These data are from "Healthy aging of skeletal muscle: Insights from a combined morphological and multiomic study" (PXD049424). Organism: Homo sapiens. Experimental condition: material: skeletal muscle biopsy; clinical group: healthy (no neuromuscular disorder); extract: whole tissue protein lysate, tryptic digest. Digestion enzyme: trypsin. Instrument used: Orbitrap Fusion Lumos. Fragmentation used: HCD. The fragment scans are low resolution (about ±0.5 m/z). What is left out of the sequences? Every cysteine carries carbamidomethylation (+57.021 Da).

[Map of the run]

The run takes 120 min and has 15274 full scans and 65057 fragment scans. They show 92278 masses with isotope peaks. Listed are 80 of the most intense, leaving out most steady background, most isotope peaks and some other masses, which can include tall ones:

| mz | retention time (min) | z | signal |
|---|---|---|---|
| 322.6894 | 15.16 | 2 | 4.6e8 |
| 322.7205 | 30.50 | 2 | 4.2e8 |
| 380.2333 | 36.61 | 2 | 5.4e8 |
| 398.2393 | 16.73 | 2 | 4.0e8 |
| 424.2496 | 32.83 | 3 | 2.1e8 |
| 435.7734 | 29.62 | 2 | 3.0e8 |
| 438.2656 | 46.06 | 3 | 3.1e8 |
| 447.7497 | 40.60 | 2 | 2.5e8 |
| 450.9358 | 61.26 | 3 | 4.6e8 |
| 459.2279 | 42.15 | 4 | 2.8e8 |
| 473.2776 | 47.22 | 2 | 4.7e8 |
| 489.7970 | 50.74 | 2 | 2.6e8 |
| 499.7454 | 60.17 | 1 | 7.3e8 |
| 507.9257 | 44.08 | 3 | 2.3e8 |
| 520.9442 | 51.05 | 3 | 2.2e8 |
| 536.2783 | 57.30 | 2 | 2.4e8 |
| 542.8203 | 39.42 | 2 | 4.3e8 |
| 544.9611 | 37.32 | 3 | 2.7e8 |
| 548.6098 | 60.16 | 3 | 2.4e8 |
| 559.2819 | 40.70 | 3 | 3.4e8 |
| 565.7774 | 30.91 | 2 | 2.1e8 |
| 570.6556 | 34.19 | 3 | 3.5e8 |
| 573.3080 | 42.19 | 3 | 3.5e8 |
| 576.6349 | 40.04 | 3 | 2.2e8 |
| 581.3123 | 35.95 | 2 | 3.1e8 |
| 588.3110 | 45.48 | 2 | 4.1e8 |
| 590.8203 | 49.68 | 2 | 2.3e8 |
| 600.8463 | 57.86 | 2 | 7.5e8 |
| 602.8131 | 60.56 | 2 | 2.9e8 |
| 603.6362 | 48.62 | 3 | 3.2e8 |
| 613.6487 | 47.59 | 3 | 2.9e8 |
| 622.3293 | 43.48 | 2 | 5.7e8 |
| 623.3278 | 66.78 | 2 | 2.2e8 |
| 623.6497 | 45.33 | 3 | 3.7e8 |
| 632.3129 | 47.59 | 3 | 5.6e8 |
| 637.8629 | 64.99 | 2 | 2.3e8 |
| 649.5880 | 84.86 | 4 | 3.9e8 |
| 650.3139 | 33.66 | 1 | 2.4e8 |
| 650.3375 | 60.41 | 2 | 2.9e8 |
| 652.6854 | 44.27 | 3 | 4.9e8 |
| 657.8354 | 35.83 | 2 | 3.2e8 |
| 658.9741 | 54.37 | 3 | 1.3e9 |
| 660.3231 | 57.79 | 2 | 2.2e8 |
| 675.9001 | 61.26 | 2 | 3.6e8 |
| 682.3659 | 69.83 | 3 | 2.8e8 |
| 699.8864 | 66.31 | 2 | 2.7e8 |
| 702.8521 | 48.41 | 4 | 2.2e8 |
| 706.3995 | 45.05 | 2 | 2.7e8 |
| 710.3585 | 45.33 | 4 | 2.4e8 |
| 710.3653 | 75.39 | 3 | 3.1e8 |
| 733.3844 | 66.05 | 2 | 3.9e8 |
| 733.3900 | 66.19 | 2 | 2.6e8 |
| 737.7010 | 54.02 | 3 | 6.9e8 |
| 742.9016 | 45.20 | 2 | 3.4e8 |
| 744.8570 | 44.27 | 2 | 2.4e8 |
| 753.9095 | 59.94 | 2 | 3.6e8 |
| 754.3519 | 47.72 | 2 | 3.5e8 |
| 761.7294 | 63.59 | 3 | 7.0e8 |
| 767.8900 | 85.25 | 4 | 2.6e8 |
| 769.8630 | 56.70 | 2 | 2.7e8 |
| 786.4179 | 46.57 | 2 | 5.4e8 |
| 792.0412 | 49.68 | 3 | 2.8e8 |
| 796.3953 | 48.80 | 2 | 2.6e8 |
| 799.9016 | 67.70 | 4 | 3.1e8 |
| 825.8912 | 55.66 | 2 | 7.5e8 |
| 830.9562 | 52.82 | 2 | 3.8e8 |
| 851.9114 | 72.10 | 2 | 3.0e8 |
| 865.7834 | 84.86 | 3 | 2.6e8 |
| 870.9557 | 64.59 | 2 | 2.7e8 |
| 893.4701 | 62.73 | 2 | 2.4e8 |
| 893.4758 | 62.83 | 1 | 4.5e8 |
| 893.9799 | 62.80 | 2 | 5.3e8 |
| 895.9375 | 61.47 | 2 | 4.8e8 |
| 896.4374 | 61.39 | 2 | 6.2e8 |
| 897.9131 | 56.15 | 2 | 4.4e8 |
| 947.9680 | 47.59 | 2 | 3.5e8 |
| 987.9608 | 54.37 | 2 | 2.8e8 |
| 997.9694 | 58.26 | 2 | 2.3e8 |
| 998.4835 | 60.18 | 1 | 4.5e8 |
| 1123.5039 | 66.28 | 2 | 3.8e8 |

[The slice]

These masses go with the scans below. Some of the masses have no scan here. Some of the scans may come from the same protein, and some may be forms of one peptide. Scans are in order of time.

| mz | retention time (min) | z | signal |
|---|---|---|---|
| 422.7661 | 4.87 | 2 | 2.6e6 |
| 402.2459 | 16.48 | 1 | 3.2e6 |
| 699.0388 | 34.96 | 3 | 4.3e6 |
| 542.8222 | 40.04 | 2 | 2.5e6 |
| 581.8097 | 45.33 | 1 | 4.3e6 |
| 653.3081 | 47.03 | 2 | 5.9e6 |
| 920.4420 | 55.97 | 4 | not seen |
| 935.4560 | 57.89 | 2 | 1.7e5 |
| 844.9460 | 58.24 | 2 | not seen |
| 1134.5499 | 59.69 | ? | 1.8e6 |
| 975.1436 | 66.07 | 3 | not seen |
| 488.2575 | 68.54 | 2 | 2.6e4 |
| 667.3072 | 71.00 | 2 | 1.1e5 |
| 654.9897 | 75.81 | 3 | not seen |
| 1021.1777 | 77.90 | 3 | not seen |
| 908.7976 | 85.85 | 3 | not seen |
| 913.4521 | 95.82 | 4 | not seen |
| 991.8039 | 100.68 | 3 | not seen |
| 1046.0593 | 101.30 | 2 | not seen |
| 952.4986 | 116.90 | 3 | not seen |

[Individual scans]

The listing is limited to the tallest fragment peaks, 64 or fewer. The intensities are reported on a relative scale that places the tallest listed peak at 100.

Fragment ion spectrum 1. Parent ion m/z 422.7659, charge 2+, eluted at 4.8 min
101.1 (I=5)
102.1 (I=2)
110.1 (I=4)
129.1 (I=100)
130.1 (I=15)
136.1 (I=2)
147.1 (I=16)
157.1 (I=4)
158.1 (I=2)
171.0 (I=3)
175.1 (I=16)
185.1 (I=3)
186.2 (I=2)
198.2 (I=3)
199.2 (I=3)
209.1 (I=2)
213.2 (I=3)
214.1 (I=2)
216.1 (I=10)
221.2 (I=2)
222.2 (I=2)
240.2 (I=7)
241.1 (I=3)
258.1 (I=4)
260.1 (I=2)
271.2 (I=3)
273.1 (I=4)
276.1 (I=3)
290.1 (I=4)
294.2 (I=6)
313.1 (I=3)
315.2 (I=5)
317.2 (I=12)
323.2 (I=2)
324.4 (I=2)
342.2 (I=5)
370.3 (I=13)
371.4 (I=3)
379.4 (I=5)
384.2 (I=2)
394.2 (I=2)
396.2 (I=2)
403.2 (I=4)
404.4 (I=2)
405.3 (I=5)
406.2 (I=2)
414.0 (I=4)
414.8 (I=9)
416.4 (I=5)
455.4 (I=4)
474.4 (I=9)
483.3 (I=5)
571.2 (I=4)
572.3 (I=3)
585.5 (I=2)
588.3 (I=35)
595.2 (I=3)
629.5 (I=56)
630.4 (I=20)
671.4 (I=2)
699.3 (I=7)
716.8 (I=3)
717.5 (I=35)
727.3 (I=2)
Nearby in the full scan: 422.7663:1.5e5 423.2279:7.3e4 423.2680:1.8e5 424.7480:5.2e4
What it could be:
#1 KKASLTS[Dehydrated]K [low, 60%]
#2 KQALKEK [very low, 30%]
#3 SKGGVVGIK [very low, 5%]
What each peak is for the first candidate:
101.1 a1+
129.1 y1-H2O+
147.1 y1+
216.1 y2+
240.2 b2-NH3+
317.2 y3+
588.3 y6+
629.5 b6+
630.4 b6+ isotope

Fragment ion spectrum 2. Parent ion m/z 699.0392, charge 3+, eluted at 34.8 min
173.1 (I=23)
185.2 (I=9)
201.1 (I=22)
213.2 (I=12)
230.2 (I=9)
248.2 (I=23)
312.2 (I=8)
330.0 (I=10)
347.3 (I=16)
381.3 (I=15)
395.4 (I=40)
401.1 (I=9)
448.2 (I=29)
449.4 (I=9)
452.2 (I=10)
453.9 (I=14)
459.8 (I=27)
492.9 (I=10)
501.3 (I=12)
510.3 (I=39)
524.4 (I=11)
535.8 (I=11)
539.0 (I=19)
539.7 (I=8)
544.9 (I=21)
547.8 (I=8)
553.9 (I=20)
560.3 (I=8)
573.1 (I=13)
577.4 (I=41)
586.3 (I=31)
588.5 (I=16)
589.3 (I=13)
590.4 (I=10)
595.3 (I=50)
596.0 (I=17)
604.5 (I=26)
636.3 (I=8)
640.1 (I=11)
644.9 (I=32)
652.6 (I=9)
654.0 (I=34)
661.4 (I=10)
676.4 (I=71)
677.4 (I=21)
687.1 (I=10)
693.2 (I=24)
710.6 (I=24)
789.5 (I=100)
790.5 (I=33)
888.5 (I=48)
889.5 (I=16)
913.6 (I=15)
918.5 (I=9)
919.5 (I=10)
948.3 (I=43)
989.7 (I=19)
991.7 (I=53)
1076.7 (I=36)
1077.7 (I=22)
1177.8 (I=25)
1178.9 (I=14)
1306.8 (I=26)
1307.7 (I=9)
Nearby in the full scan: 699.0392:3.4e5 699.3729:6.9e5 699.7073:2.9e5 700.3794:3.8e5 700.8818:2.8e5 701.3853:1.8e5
What it could be:
#1 LSGGHSLHETSTVLVETVTK [very high, 99%]
What each peak is:
173.1 a2+
201.1 b2+
230.2 a3+ or y2-H2O+
248.2 y2+
347.3 y3+
395.4 b8++ or y7++
448.2 y4+
449.4 y4+ isotope
452.2 b5+
459.8 b9++
501.3 b10-H2O++ or b15-H2O+++
510.3 b10++
539.0 y10++
544.9 b11-H2O++
553.9 b11++
560.3 y5-NH3+
577.4 y5+
595.3 b12-H2O++
604.5 b12++
644.9 b13-H2O++ or y12-H2O++
654.0 y12++ or b13++
676.4 y6+
677.4 y6+ isotope
693.2 precursor-H2O+++
710.6 b14++
789.5 y7+
790.5 y7+ isotope
888.5 y8+
889.5 y8+ isotope
918.5 b9+
919.5 y17++
948.3 y18++
989.7 y9+
991.7 y19++
1076.7 y10+
1077.7 y10+ isotope
1177.8 y11+
1178.9 y11+ isotope
1306.8 y12+ or b13+

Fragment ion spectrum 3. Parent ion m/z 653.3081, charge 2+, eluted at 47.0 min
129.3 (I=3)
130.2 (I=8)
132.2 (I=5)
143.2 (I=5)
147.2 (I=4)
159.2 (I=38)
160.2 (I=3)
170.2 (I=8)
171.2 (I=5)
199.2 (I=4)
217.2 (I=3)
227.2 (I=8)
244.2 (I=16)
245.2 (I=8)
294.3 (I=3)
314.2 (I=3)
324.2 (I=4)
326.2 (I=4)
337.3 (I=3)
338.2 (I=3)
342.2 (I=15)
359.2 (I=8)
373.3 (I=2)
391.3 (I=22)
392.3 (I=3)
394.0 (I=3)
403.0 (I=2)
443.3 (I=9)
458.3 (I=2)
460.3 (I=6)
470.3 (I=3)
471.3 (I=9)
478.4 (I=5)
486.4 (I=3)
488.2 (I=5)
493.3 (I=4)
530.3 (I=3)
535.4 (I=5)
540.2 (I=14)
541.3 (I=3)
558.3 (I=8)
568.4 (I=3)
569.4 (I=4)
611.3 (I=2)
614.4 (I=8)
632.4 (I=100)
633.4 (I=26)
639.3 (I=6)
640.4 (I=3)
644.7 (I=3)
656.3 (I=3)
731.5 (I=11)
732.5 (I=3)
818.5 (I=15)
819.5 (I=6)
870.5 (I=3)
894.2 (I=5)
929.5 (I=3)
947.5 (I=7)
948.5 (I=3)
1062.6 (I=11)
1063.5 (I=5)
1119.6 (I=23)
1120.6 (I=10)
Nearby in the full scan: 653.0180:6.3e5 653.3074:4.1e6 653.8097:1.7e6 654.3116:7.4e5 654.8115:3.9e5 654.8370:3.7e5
What it could be:
#1 WGDESVPGSPFK [very high, 99%]
What each peak is:
130.2 y1-NH3+
147.2 y1+
244.2 b2+
294.3 y2+
342.2 b3-NH3+
359.2 b3+
373.3 y3-H2O+
391.3 y3+
392.3 y3+ isotope
470.3 b4-H2O+
478.4 y4+
488.2 b4+
535.4 y5+
614.4 y6-H2O+
632.4 y6+
633.4 y6+ isotope
656.3 b6-H2O+
731.5 y7+
732.5 y7+ isotope
818.5 y8+
819.5 y8+ isotope
929.5 y9-H2O+
947.5 y9+
948.5 y9+ isotope
1062.6 y10+
1063.5 y10+ isotope
1119.6 y11+
1120.6 y11+ isotope

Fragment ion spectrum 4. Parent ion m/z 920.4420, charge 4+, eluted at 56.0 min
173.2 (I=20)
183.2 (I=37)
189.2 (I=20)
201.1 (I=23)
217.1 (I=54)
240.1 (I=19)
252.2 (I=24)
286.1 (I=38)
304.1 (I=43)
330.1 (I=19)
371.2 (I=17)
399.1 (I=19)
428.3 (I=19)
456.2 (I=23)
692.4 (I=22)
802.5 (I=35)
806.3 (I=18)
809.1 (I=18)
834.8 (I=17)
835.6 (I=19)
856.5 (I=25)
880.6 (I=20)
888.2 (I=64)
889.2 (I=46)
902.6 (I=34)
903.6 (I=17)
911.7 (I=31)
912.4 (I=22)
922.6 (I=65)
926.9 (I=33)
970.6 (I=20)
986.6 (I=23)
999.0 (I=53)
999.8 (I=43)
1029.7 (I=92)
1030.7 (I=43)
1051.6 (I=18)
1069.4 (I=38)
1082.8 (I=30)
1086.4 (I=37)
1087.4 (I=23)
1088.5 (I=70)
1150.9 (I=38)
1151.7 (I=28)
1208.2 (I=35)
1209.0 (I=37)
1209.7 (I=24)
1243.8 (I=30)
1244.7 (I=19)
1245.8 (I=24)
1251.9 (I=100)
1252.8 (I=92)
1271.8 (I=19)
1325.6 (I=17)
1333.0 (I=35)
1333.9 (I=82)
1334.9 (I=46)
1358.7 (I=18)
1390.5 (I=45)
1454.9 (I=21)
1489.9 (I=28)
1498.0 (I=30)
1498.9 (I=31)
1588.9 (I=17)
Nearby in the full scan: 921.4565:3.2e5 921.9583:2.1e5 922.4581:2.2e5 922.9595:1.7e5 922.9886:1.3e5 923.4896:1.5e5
What it could be:
#1 SESLGPISELYSDELSEPEHEAARPVYPPHEGR as its M+1 isotope [moderate, 80%]
#2 SESLGPISELYSDELSEPEHEAAR[Deamidated]PVYPPHEGR [very low, 5%]
#3 none of these [very low, 15%]
What each peak is for the first candidate:
189.2 a2+
217.1 b2+
286.1 b3-H2O+ or b6++
304.1 b3+
399.1 b4-H2O+
428.3 y7++
456.2 b5-H2O+
692.4 y6+
834.8 y22+++
912.4 y16-H2O++
926.9 y24+++
999.0 y26+++
1029.7 y18++
1051.6 y9+
1086.4 y19++
1150.9 y20++
1208.2 y21++
1251.9 y22++
1333.0 y23++
1498.0 y26++

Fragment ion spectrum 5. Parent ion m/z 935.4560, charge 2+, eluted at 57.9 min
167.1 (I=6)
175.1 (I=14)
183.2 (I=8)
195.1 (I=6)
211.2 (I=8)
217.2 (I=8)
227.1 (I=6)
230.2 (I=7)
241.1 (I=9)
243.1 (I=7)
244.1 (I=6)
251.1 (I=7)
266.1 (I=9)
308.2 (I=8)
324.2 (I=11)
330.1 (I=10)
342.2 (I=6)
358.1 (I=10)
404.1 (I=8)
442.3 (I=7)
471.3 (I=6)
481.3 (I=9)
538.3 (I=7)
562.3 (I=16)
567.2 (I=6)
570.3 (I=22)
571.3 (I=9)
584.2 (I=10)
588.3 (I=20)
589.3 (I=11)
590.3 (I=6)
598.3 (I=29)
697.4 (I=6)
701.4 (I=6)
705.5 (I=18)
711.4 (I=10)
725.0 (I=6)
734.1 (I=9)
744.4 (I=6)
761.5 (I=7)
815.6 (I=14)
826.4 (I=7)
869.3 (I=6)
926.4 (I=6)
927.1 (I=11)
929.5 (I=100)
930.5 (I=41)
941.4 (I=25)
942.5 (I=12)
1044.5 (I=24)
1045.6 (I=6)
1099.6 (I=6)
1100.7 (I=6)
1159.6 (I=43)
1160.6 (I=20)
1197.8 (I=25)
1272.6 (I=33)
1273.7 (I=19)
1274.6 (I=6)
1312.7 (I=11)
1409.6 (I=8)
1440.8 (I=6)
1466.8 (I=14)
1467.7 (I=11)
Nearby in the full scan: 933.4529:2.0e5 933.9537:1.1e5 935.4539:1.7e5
What it could be:
#1 [Formyl]-IVYGHLDDPASQEIER [moderate, 80%]
#2 none of these [very low, 20%]
What each peak is:
175.1 y1+
241.1 b2+
404.1 b3+
471.3 b8++
570.3 a5+
598.3 b5+
705.5 y12++
711.4 b6+
725.0 y13-H2O++
734.1 y13++
744.4 y6-NH3+
761.5 y6+
815.6 y14++
826.4 b7+
926.4 precursor-H2O++
929.5 y8+
930.5 y8+ isotope
941.4 b8+
942.5 b8+ isotope
1044.5 y9+
1045.6 y9+ isotope
1159.6 y10+
1160.6 y10+ isotope
1272.6 y11+
1273.7 y11+ isotope
1409.6 y12+
1466.8 y13+
1467.7 y13+ isotope

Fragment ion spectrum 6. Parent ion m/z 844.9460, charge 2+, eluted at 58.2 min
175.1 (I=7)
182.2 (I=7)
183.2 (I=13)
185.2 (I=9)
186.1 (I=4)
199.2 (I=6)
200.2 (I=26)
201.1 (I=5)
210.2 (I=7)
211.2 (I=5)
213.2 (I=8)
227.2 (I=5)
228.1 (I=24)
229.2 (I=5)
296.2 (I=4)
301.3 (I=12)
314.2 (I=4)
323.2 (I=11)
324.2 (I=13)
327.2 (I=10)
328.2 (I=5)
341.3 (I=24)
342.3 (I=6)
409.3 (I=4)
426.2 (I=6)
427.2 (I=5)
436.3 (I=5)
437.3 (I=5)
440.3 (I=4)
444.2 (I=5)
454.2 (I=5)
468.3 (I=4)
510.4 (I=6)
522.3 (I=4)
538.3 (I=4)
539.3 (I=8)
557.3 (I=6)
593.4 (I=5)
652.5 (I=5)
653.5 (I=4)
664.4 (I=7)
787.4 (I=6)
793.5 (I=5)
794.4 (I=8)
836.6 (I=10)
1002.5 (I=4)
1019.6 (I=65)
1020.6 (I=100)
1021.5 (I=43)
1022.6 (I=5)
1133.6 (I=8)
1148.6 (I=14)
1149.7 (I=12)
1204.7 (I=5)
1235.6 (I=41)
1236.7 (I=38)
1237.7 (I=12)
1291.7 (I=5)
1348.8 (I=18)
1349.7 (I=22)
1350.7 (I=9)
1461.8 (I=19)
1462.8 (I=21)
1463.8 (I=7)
What it could be:
#1 QVLLSEPEEAAALYR [very high, 99%]
What each peak is:
175.1 y1+
200.2 a2+
210.2 b2-H2O+
228.1 b2+
323.2 b3-H2O+
324.2 b3-NH3+
341.3 b3+
436.3 b4-H2O+
454.2 b4+
510.4 y9++
522.3 y4+
593.4 y5+
652.5 b6-H2O+
664.4 y6+
793.5 y7+
1002.5 y9-NH3+
1019.6 y9+
1148.6 y10+
1235.6 y11+
1236.7 y11+ isotope
1348.8 y12+
1461.8 y13+
1462.8 y13+ isotope

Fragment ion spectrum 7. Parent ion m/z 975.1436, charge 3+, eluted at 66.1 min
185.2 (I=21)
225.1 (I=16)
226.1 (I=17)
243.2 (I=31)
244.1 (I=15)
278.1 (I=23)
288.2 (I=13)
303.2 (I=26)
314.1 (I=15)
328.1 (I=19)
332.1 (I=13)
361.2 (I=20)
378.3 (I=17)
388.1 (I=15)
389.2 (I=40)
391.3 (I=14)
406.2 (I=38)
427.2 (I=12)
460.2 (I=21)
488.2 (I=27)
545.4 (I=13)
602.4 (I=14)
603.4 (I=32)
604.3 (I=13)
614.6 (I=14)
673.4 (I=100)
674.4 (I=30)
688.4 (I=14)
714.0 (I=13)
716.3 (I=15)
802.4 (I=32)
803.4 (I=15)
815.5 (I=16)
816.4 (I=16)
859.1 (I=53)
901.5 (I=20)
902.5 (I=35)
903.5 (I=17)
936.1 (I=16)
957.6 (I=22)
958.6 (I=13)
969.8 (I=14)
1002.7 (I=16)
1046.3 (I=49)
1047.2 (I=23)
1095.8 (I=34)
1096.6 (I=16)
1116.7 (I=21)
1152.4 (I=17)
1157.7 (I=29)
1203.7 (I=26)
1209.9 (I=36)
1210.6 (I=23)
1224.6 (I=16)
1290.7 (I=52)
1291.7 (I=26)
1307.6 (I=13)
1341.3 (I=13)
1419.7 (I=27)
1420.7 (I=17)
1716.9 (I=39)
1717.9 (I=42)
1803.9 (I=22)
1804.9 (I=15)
What it could be: unknown

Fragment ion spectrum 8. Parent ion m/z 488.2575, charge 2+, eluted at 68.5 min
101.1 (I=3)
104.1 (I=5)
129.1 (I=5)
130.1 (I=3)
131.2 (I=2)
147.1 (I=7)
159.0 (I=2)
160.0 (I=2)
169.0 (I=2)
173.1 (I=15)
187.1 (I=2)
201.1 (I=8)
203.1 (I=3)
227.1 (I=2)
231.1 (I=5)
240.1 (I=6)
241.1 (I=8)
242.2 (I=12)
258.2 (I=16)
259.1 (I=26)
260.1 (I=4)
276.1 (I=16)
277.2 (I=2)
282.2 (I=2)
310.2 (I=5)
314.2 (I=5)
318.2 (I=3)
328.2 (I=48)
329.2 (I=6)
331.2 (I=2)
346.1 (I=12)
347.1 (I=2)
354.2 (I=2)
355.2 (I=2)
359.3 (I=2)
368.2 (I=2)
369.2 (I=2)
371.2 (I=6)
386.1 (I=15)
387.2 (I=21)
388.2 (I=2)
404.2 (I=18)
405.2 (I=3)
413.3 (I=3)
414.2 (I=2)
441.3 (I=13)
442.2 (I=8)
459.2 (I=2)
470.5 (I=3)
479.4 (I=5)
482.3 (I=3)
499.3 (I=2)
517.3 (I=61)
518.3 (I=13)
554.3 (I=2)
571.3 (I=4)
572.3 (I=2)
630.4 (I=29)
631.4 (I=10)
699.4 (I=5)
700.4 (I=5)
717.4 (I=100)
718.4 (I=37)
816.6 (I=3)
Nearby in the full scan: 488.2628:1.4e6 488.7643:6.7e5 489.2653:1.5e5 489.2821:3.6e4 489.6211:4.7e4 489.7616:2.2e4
What it could be:
#1 GNSSLIKEQ [very high, 98%]
What each peak is:
129.1 y1-H2O+
147.1 y1+
231.1 a3+
241.1 b3-H2O+
242.2 b3-NH3+
258.2 y2-H2O+
259.1 b3+
276.1 y2+
318.2 a4+
328.2 b4-H2O+
346.1 b4+
386.1 y3-H2O+
387.2 y3-NH3+
388.2 y3-NH3+ isotope
404.2 y3+
405.2 y3+ isotope
441.3 b5-H2O+
459.2 b5+
499.3 y4-H2O+
517.3 y4+
518.3 y4+ isotope
554.3 b6-H2O+
630.4 y5+
631.4 y5+ isotope
699.4 y6-H2O+
717.4 y6+
718.4 y6+ isotope

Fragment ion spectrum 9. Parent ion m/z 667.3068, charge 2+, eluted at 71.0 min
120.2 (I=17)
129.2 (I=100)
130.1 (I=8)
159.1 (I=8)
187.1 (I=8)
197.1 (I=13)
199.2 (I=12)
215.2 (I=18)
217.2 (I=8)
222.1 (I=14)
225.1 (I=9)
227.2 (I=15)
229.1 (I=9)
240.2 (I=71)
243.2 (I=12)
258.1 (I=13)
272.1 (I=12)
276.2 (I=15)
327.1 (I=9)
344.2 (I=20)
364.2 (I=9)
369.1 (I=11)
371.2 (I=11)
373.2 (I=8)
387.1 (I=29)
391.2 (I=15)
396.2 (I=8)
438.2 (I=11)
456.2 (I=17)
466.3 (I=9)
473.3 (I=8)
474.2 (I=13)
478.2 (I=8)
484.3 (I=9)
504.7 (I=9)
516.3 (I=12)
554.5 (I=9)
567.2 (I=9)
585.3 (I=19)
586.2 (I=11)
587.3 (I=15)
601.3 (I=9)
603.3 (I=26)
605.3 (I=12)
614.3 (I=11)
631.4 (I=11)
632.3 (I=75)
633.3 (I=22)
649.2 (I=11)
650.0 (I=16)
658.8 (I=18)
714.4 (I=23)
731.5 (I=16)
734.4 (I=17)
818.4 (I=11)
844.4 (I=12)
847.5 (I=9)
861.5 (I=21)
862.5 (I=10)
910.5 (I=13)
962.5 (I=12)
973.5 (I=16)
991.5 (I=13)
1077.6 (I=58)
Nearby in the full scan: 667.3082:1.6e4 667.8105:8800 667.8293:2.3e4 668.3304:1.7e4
Relative to scan 3, the neutral mass is about 28.00 Da heavier. Recurring here: scan 3's y3+, y4+, y6+, y7+ and y8+. Moved by the same mass: scan 3's b2+ to 272.1, b3+ to 387.1, b4+ to 516.3.
What it could be:
#1 [Formyl]-WGDESVPGSPFK [high, 90%]
What each peak is:
120.2 Imm-F
129.2 y1-H2O+
159.1 Imm-W
187.1 a1+
215.2 b1+
272.1 b2+
276.2 y2-H2O+
369.1 b3-H2O+
373.2 y3-H2O+
387.1 b3+
391.2 y3+
474.2 y9++
478.2 y4+
516.3 b4+
585.3 b5-H2O+
603.3 b5+
614.3 y6-H2O+
632.3 y6+
633.3 y6+ isotope
714.4 y7-NH3+
731.5 y7+
818.4 y8+

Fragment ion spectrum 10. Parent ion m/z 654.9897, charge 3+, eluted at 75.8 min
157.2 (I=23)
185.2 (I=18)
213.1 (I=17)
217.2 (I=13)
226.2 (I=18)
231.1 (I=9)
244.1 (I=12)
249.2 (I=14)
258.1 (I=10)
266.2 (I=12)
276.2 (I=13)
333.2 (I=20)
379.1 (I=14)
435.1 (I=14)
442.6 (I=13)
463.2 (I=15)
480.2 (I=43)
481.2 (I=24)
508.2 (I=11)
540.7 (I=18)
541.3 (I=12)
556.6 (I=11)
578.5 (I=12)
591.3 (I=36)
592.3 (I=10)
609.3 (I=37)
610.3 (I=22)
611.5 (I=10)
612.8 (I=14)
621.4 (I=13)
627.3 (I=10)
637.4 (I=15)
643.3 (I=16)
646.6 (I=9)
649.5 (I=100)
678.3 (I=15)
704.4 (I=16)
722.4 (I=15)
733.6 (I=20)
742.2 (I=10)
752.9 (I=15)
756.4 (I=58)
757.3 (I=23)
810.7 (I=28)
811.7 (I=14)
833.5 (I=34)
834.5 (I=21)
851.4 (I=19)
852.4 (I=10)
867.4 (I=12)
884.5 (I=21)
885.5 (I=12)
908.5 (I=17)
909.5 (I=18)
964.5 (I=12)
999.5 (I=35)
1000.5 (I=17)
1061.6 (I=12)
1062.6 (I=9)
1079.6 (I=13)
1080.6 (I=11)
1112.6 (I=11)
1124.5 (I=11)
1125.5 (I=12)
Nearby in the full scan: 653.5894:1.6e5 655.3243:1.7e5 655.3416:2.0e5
What it could be: no confident match

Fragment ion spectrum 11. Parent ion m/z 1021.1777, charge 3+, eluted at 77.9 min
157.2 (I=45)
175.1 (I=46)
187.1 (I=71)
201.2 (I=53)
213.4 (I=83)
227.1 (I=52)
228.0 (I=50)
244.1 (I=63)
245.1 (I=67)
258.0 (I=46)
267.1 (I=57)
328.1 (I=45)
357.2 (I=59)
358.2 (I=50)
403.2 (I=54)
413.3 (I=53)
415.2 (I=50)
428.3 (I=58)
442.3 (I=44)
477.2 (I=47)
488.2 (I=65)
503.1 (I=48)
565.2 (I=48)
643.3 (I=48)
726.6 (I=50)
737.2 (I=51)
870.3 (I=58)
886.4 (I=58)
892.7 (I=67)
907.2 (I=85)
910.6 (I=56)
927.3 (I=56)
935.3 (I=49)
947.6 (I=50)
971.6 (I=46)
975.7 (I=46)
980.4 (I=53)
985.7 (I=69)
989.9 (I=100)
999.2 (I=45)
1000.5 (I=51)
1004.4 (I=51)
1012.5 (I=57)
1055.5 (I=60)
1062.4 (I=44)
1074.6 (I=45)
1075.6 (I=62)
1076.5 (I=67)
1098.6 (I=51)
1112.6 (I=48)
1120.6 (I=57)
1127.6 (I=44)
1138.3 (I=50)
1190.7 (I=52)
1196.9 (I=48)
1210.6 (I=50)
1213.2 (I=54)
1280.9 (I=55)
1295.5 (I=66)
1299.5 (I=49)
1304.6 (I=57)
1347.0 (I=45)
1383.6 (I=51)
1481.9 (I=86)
What it could be: no reliable match

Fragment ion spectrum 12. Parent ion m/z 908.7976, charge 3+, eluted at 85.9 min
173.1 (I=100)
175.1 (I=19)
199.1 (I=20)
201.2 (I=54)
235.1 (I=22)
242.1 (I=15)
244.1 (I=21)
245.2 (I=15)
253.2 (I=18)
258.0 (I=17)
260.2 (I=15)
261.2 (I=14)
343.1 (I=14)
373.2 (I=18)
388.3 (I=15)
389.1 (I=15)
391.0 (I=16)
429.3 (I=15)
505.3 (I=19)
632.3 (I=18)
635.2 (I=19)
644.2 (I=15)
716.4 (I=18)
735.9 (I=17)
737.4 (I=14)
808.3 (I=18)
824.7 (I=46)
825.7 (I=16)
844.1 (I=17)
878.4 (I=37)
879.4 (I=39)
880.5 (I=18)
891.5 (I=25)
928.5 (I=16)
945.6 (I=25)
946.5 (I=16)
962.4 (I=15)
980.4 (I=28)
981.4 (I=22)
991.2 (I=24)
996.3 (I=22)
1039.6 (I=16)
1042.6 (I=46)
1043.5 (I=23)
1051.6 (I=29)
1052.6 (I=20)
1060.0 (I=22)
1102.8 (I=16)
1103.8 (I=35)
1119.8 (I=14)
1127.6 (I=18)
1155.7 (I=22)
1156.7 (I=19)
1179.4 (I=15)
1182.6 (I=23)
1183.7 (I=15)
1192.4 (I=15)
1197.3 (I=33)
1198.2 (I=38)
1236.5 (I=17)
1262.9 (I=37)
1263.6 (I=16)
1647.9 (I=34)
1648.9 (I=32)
What it could be:
#1 SLMSTSEVLEPEHELPLSLWGEIK [very high, 99%]
What each peak is:
173.1 a2+
201.2 b2+
260.2 y2+
373.2 y6++
429.3 y4-NH3+
632.3 y5+
735.9 y19+++
824.7 y14++
928.5 y8-NH3+
945.6 y8+ or y16++
1042.6 y9+
1043.5 y9+ isotope
1060.0 y18++
1155.7 y10+
1156.7 y10+ isotope
1197.3 y21++
1262.9 y22++
1647.9 y14+
1648.9 y14+ isotope

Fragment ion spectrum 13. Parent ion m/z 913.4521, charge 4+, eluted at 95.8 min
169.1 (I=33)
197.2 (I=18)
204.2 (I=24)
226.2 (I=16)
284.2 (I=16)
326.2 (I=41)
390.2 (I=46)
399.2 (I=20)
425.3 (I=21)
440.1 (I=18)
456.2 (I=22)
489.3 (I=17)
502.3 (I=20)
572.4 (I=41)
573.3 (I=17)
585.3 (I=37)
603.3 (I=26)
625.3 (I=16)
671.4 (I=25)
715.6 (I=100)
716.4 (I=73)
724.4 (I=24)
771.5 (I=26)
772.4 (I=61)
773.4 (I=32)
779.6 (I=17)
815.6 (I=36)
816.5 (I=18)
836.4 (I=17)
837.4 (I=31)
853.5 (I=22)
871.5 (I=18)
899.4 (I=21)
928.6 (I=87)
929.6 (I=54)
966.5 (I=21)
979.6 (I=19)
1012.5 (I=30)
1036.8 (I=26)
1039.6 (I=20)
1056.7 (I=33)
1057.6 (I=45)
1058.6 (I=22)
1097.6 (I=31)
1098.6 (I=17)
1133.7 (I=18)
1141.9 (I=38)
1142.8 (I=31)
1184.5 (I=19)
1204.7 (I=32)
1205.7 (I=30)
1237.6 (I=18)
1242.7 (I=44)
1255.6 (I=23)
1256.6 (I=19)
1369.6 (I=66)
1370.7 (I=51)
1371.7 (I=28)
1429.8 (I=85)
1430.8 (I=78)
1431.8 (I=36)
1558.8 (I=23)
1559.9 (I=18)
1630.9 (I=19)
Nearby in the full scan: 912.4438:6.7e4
What it could be:
#1 GMN[Deamidated]ALHVLEMSANPLDNNGIEPGAFEGVTVFHIR [high, 90%]
What each peak is:
425.3 y3+
572.4 y4+
573.3 y4+ isotope
625.3 b6+
671.4 y5+
715.6 y13++
724.4 b7+
772.4 y6+
773.4 y6+ isotope
836.4 y15++
837.4 b8+
853.5 y7-H2O+
871.5 y7+
928.6 y8+
929.6 y8+ isotope
966.5 b9+
1036.8 y19++
1039.6 y9-H2O+
1057.6 y9+
1058.6 y9+ isotope
1097.6 b10+
1098.6 b10+ isotope
1141.9 y21++
1184.5 b11+
1204.7 y10+
1205.7 y10+ isotope
1237.6 b12-H2O+
1255.6 b12+
1256.6 b12+ isotope
1369.6 b13+
1370.7 b13+ isotope
1429.8 y13+
1430.8 y13+ isotope
1558.8 y14+
1559.9 y14+ isotope

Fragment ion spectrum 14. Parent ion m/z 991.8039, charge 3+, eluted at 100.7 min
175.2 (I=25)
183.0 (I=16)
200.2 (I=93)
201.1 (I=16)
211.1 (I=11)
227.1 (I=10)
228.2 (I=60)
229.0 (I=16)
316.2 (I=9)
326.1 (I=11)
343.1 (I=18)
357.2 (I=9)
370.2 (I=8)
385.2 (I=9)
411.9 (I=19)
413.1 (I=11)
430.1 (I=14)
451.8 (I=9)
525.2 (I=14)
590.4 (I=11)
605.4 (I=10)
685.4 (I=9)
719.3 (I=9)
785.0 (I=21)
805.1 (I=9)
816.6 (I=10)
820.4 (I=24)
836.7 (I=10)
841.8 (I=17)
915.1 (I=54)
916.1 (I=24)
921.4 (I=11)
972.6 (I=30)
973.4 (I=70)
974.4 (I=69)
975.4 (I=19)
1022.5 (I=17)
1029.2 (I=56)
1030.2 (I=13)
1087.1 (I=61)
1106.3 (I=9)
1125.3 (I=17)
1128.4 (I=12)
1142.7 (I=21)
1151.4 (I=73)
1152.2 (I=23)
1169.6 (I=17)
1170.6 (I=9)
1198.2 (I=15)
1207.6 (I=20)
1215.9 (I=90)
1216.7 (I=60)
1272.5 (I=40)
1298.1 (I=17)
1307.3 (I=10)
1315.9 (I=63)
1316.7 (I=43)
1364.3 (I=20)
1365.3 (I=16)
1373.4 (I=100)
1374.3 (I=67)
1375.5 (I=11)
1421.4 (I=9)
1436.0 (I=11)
What it could be:
#1 NLDSLEEDLDFLRDQFTTTEVNMAR as its M+1 isotope [low, 45%]
#2 NLDSLEEDLDFLRDQ[Deamidated]FTTTEVNMAR [very low, 30%]
#3 none of these [very low, 25%]
What each peak is for the first candidate:
175.2 y1+
200.2 a2+
211.1 b2-NH3+
228.2 b2+
326.1 b3-NH3+
343.1 b3+
430.1 b4+
525.2 b5-H2O+
590.4 y5+
719.3 y6+
785.0 y13++
820.4 y7+
915.1 y15++
921.4 y8+
972.6 y16++
1022.5 y9+
1029.2 y17++
1151.4 y19++
1169.6 y10+
1170.6 y10+ isotope
1215.9 y20++
1272.5 y21++
1315.9 y22++
1364.3 b23++ or y23-H2O++
1373.4 y23++

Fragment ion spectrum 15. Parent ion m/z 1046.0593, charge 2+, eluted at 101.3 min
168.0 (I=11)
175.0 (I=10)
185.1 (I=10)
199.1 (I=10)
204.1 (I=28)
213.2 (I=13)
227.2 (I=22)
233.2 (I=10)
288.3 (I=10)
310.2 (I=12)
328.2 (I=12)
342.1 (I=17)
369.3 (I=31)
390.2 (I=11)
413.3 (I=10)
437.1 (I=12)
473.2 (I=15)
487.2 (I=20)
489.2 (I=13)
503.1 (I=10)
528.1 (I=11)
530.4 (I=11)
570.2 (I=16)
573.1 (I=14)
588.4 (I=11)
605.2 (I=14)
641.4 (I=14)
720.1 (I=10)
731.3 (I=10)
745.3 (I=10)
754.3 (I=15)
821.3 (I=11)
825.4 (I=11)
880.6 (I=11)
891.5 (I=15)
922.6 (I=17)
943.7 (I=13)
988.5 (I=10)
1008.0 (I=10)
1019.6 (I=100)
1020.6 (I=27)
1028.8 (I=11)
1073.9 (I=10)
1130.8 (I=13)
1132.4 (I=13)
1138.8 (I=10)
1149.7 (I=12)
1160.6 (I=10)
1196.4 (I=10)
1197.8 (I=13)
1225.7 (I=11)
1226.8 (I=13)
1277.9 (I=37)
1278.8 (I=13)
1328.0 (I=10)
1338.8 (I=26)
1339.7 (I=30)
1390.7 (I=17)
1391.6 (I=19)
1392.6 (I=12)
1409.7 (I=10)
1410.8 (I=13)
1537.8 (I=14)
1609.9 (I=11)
What it could be:
#1 VIDPEFLEEPPALAFLYK [very high, 99%]
What each peak is:
185.1 a2+
213.2 b2+
310.2 y2+ or b3-H2O+
328.2 b3+
570.2 y4+
641.4 y5+
754.3 y6+
825.4 y7+
922.6 y8+
943.7 b8+
1019.6 y9+
1020.6 y9+ isotope
1277.9 y11+
1278.8 y11+ isotope
1390.7 y12+
1537.8 y13+

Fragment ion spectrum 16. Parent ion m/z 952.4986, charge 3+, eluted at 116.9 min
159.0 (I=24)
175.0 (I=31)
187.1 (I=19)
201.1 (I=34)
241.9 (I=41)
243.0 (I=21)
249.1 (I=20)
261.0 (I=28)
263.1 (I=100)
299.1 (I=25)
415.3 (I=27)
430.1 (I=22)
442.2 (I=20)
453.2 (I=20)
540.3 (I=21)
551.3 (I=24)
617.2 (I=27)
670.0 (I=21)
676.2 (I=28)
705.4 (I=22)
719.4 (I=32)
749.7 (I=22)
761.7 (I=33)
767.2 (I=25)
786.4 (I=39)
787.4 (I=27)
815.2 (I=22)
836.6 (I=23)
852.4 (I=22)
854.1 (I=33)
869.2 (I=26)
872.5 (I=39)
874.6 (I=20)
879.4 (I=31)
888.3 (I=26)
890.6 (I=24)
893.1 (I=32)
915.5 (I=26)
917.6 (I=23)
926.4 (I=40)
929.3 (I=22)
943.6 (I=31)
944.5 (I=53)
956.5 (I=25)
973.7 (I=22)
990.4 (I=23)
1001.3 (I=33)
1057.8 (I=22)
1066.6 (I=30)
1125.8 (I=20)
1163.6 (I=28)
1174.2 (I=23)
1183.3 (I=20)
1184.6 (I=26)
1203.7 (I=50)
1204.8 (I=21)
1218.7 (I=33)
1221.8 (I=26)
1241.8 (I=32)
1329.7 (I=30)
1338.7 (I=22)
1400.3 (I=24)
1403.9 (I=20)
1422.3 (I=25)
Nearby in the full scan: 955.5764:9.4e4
What it could be: no confident match

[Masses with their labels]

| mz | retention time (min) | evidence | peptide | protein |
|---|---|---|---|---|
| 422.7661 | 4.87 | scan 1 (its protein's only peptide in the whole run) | KKASLTS[Dehydrated]K (uncertain) | UBAP2L, if the peptide is right (rests on one peptide) |
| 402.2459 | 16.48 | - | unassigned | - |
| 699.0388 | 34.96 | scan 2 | LSGGHSLHETSTVLVETVTK | FLNC |
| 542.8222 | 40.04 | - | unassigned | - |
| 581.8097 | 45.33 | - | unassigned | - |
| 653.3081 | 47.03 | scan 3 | WGDESVPGSPFK | FLNC |
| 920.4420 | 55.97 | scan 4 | SESLGPISELYSDELSEPEHEAARPVYPPHEGR as its M+1 isotope (uncertain) | CAVIN4 |
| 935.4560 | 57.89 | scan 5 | [Formyl]-IVYGHLDDPASQEIER (uncertain) | ACO2, if the peptide is right |
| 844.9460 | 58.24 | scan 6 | QVLLSEPEEAAALYR | APEH |
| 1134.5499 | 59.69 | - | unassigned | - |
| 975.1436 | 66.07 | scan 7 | unassigned | - |
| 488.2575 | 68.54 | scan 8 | GNSSLIKEQ | C2CD6 |
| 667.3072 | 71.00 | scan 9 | [Formyl]-WGDESVPGSPFK | FLNC |
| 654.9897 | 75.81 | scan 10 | unassigned | - |
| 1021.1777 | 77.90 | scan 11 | unassigned | - |
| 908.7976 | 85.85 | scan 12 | SLMSTSEVLEPEHELPLSLWGEIK | CMYA5 |
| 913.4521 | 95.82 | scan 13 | GMN[Deamidated]ALHVLEMSANPLDNNGIEPGAFEGVTVFHIR | ASPN |
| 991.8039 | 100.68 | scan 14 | NLDSLEEDLDFLRDQFTTTEVNMAR as its M+1 isotope (only a guess) | VBP1, if the peptide is right |
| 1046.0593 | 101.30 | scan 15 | VIDPEFLEEPPALAFLYK | CMYA5 |
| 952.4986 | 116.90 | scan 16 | unassigned | - |

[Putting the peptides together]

- Scans 2, 3 and 9: 2 peptides of Filamin-C (FLNC, Q14315). These scans cover residues 2597-2616 and 2710-2721 of its 2725 residues.
- Scans 12 and 15: 2 peptides of Cardiomyopathy-associated protein 5 (CMYA5, Q8N3K9). These scans cover residues 1515-1538 and 3177-3194 of its 4069 residues.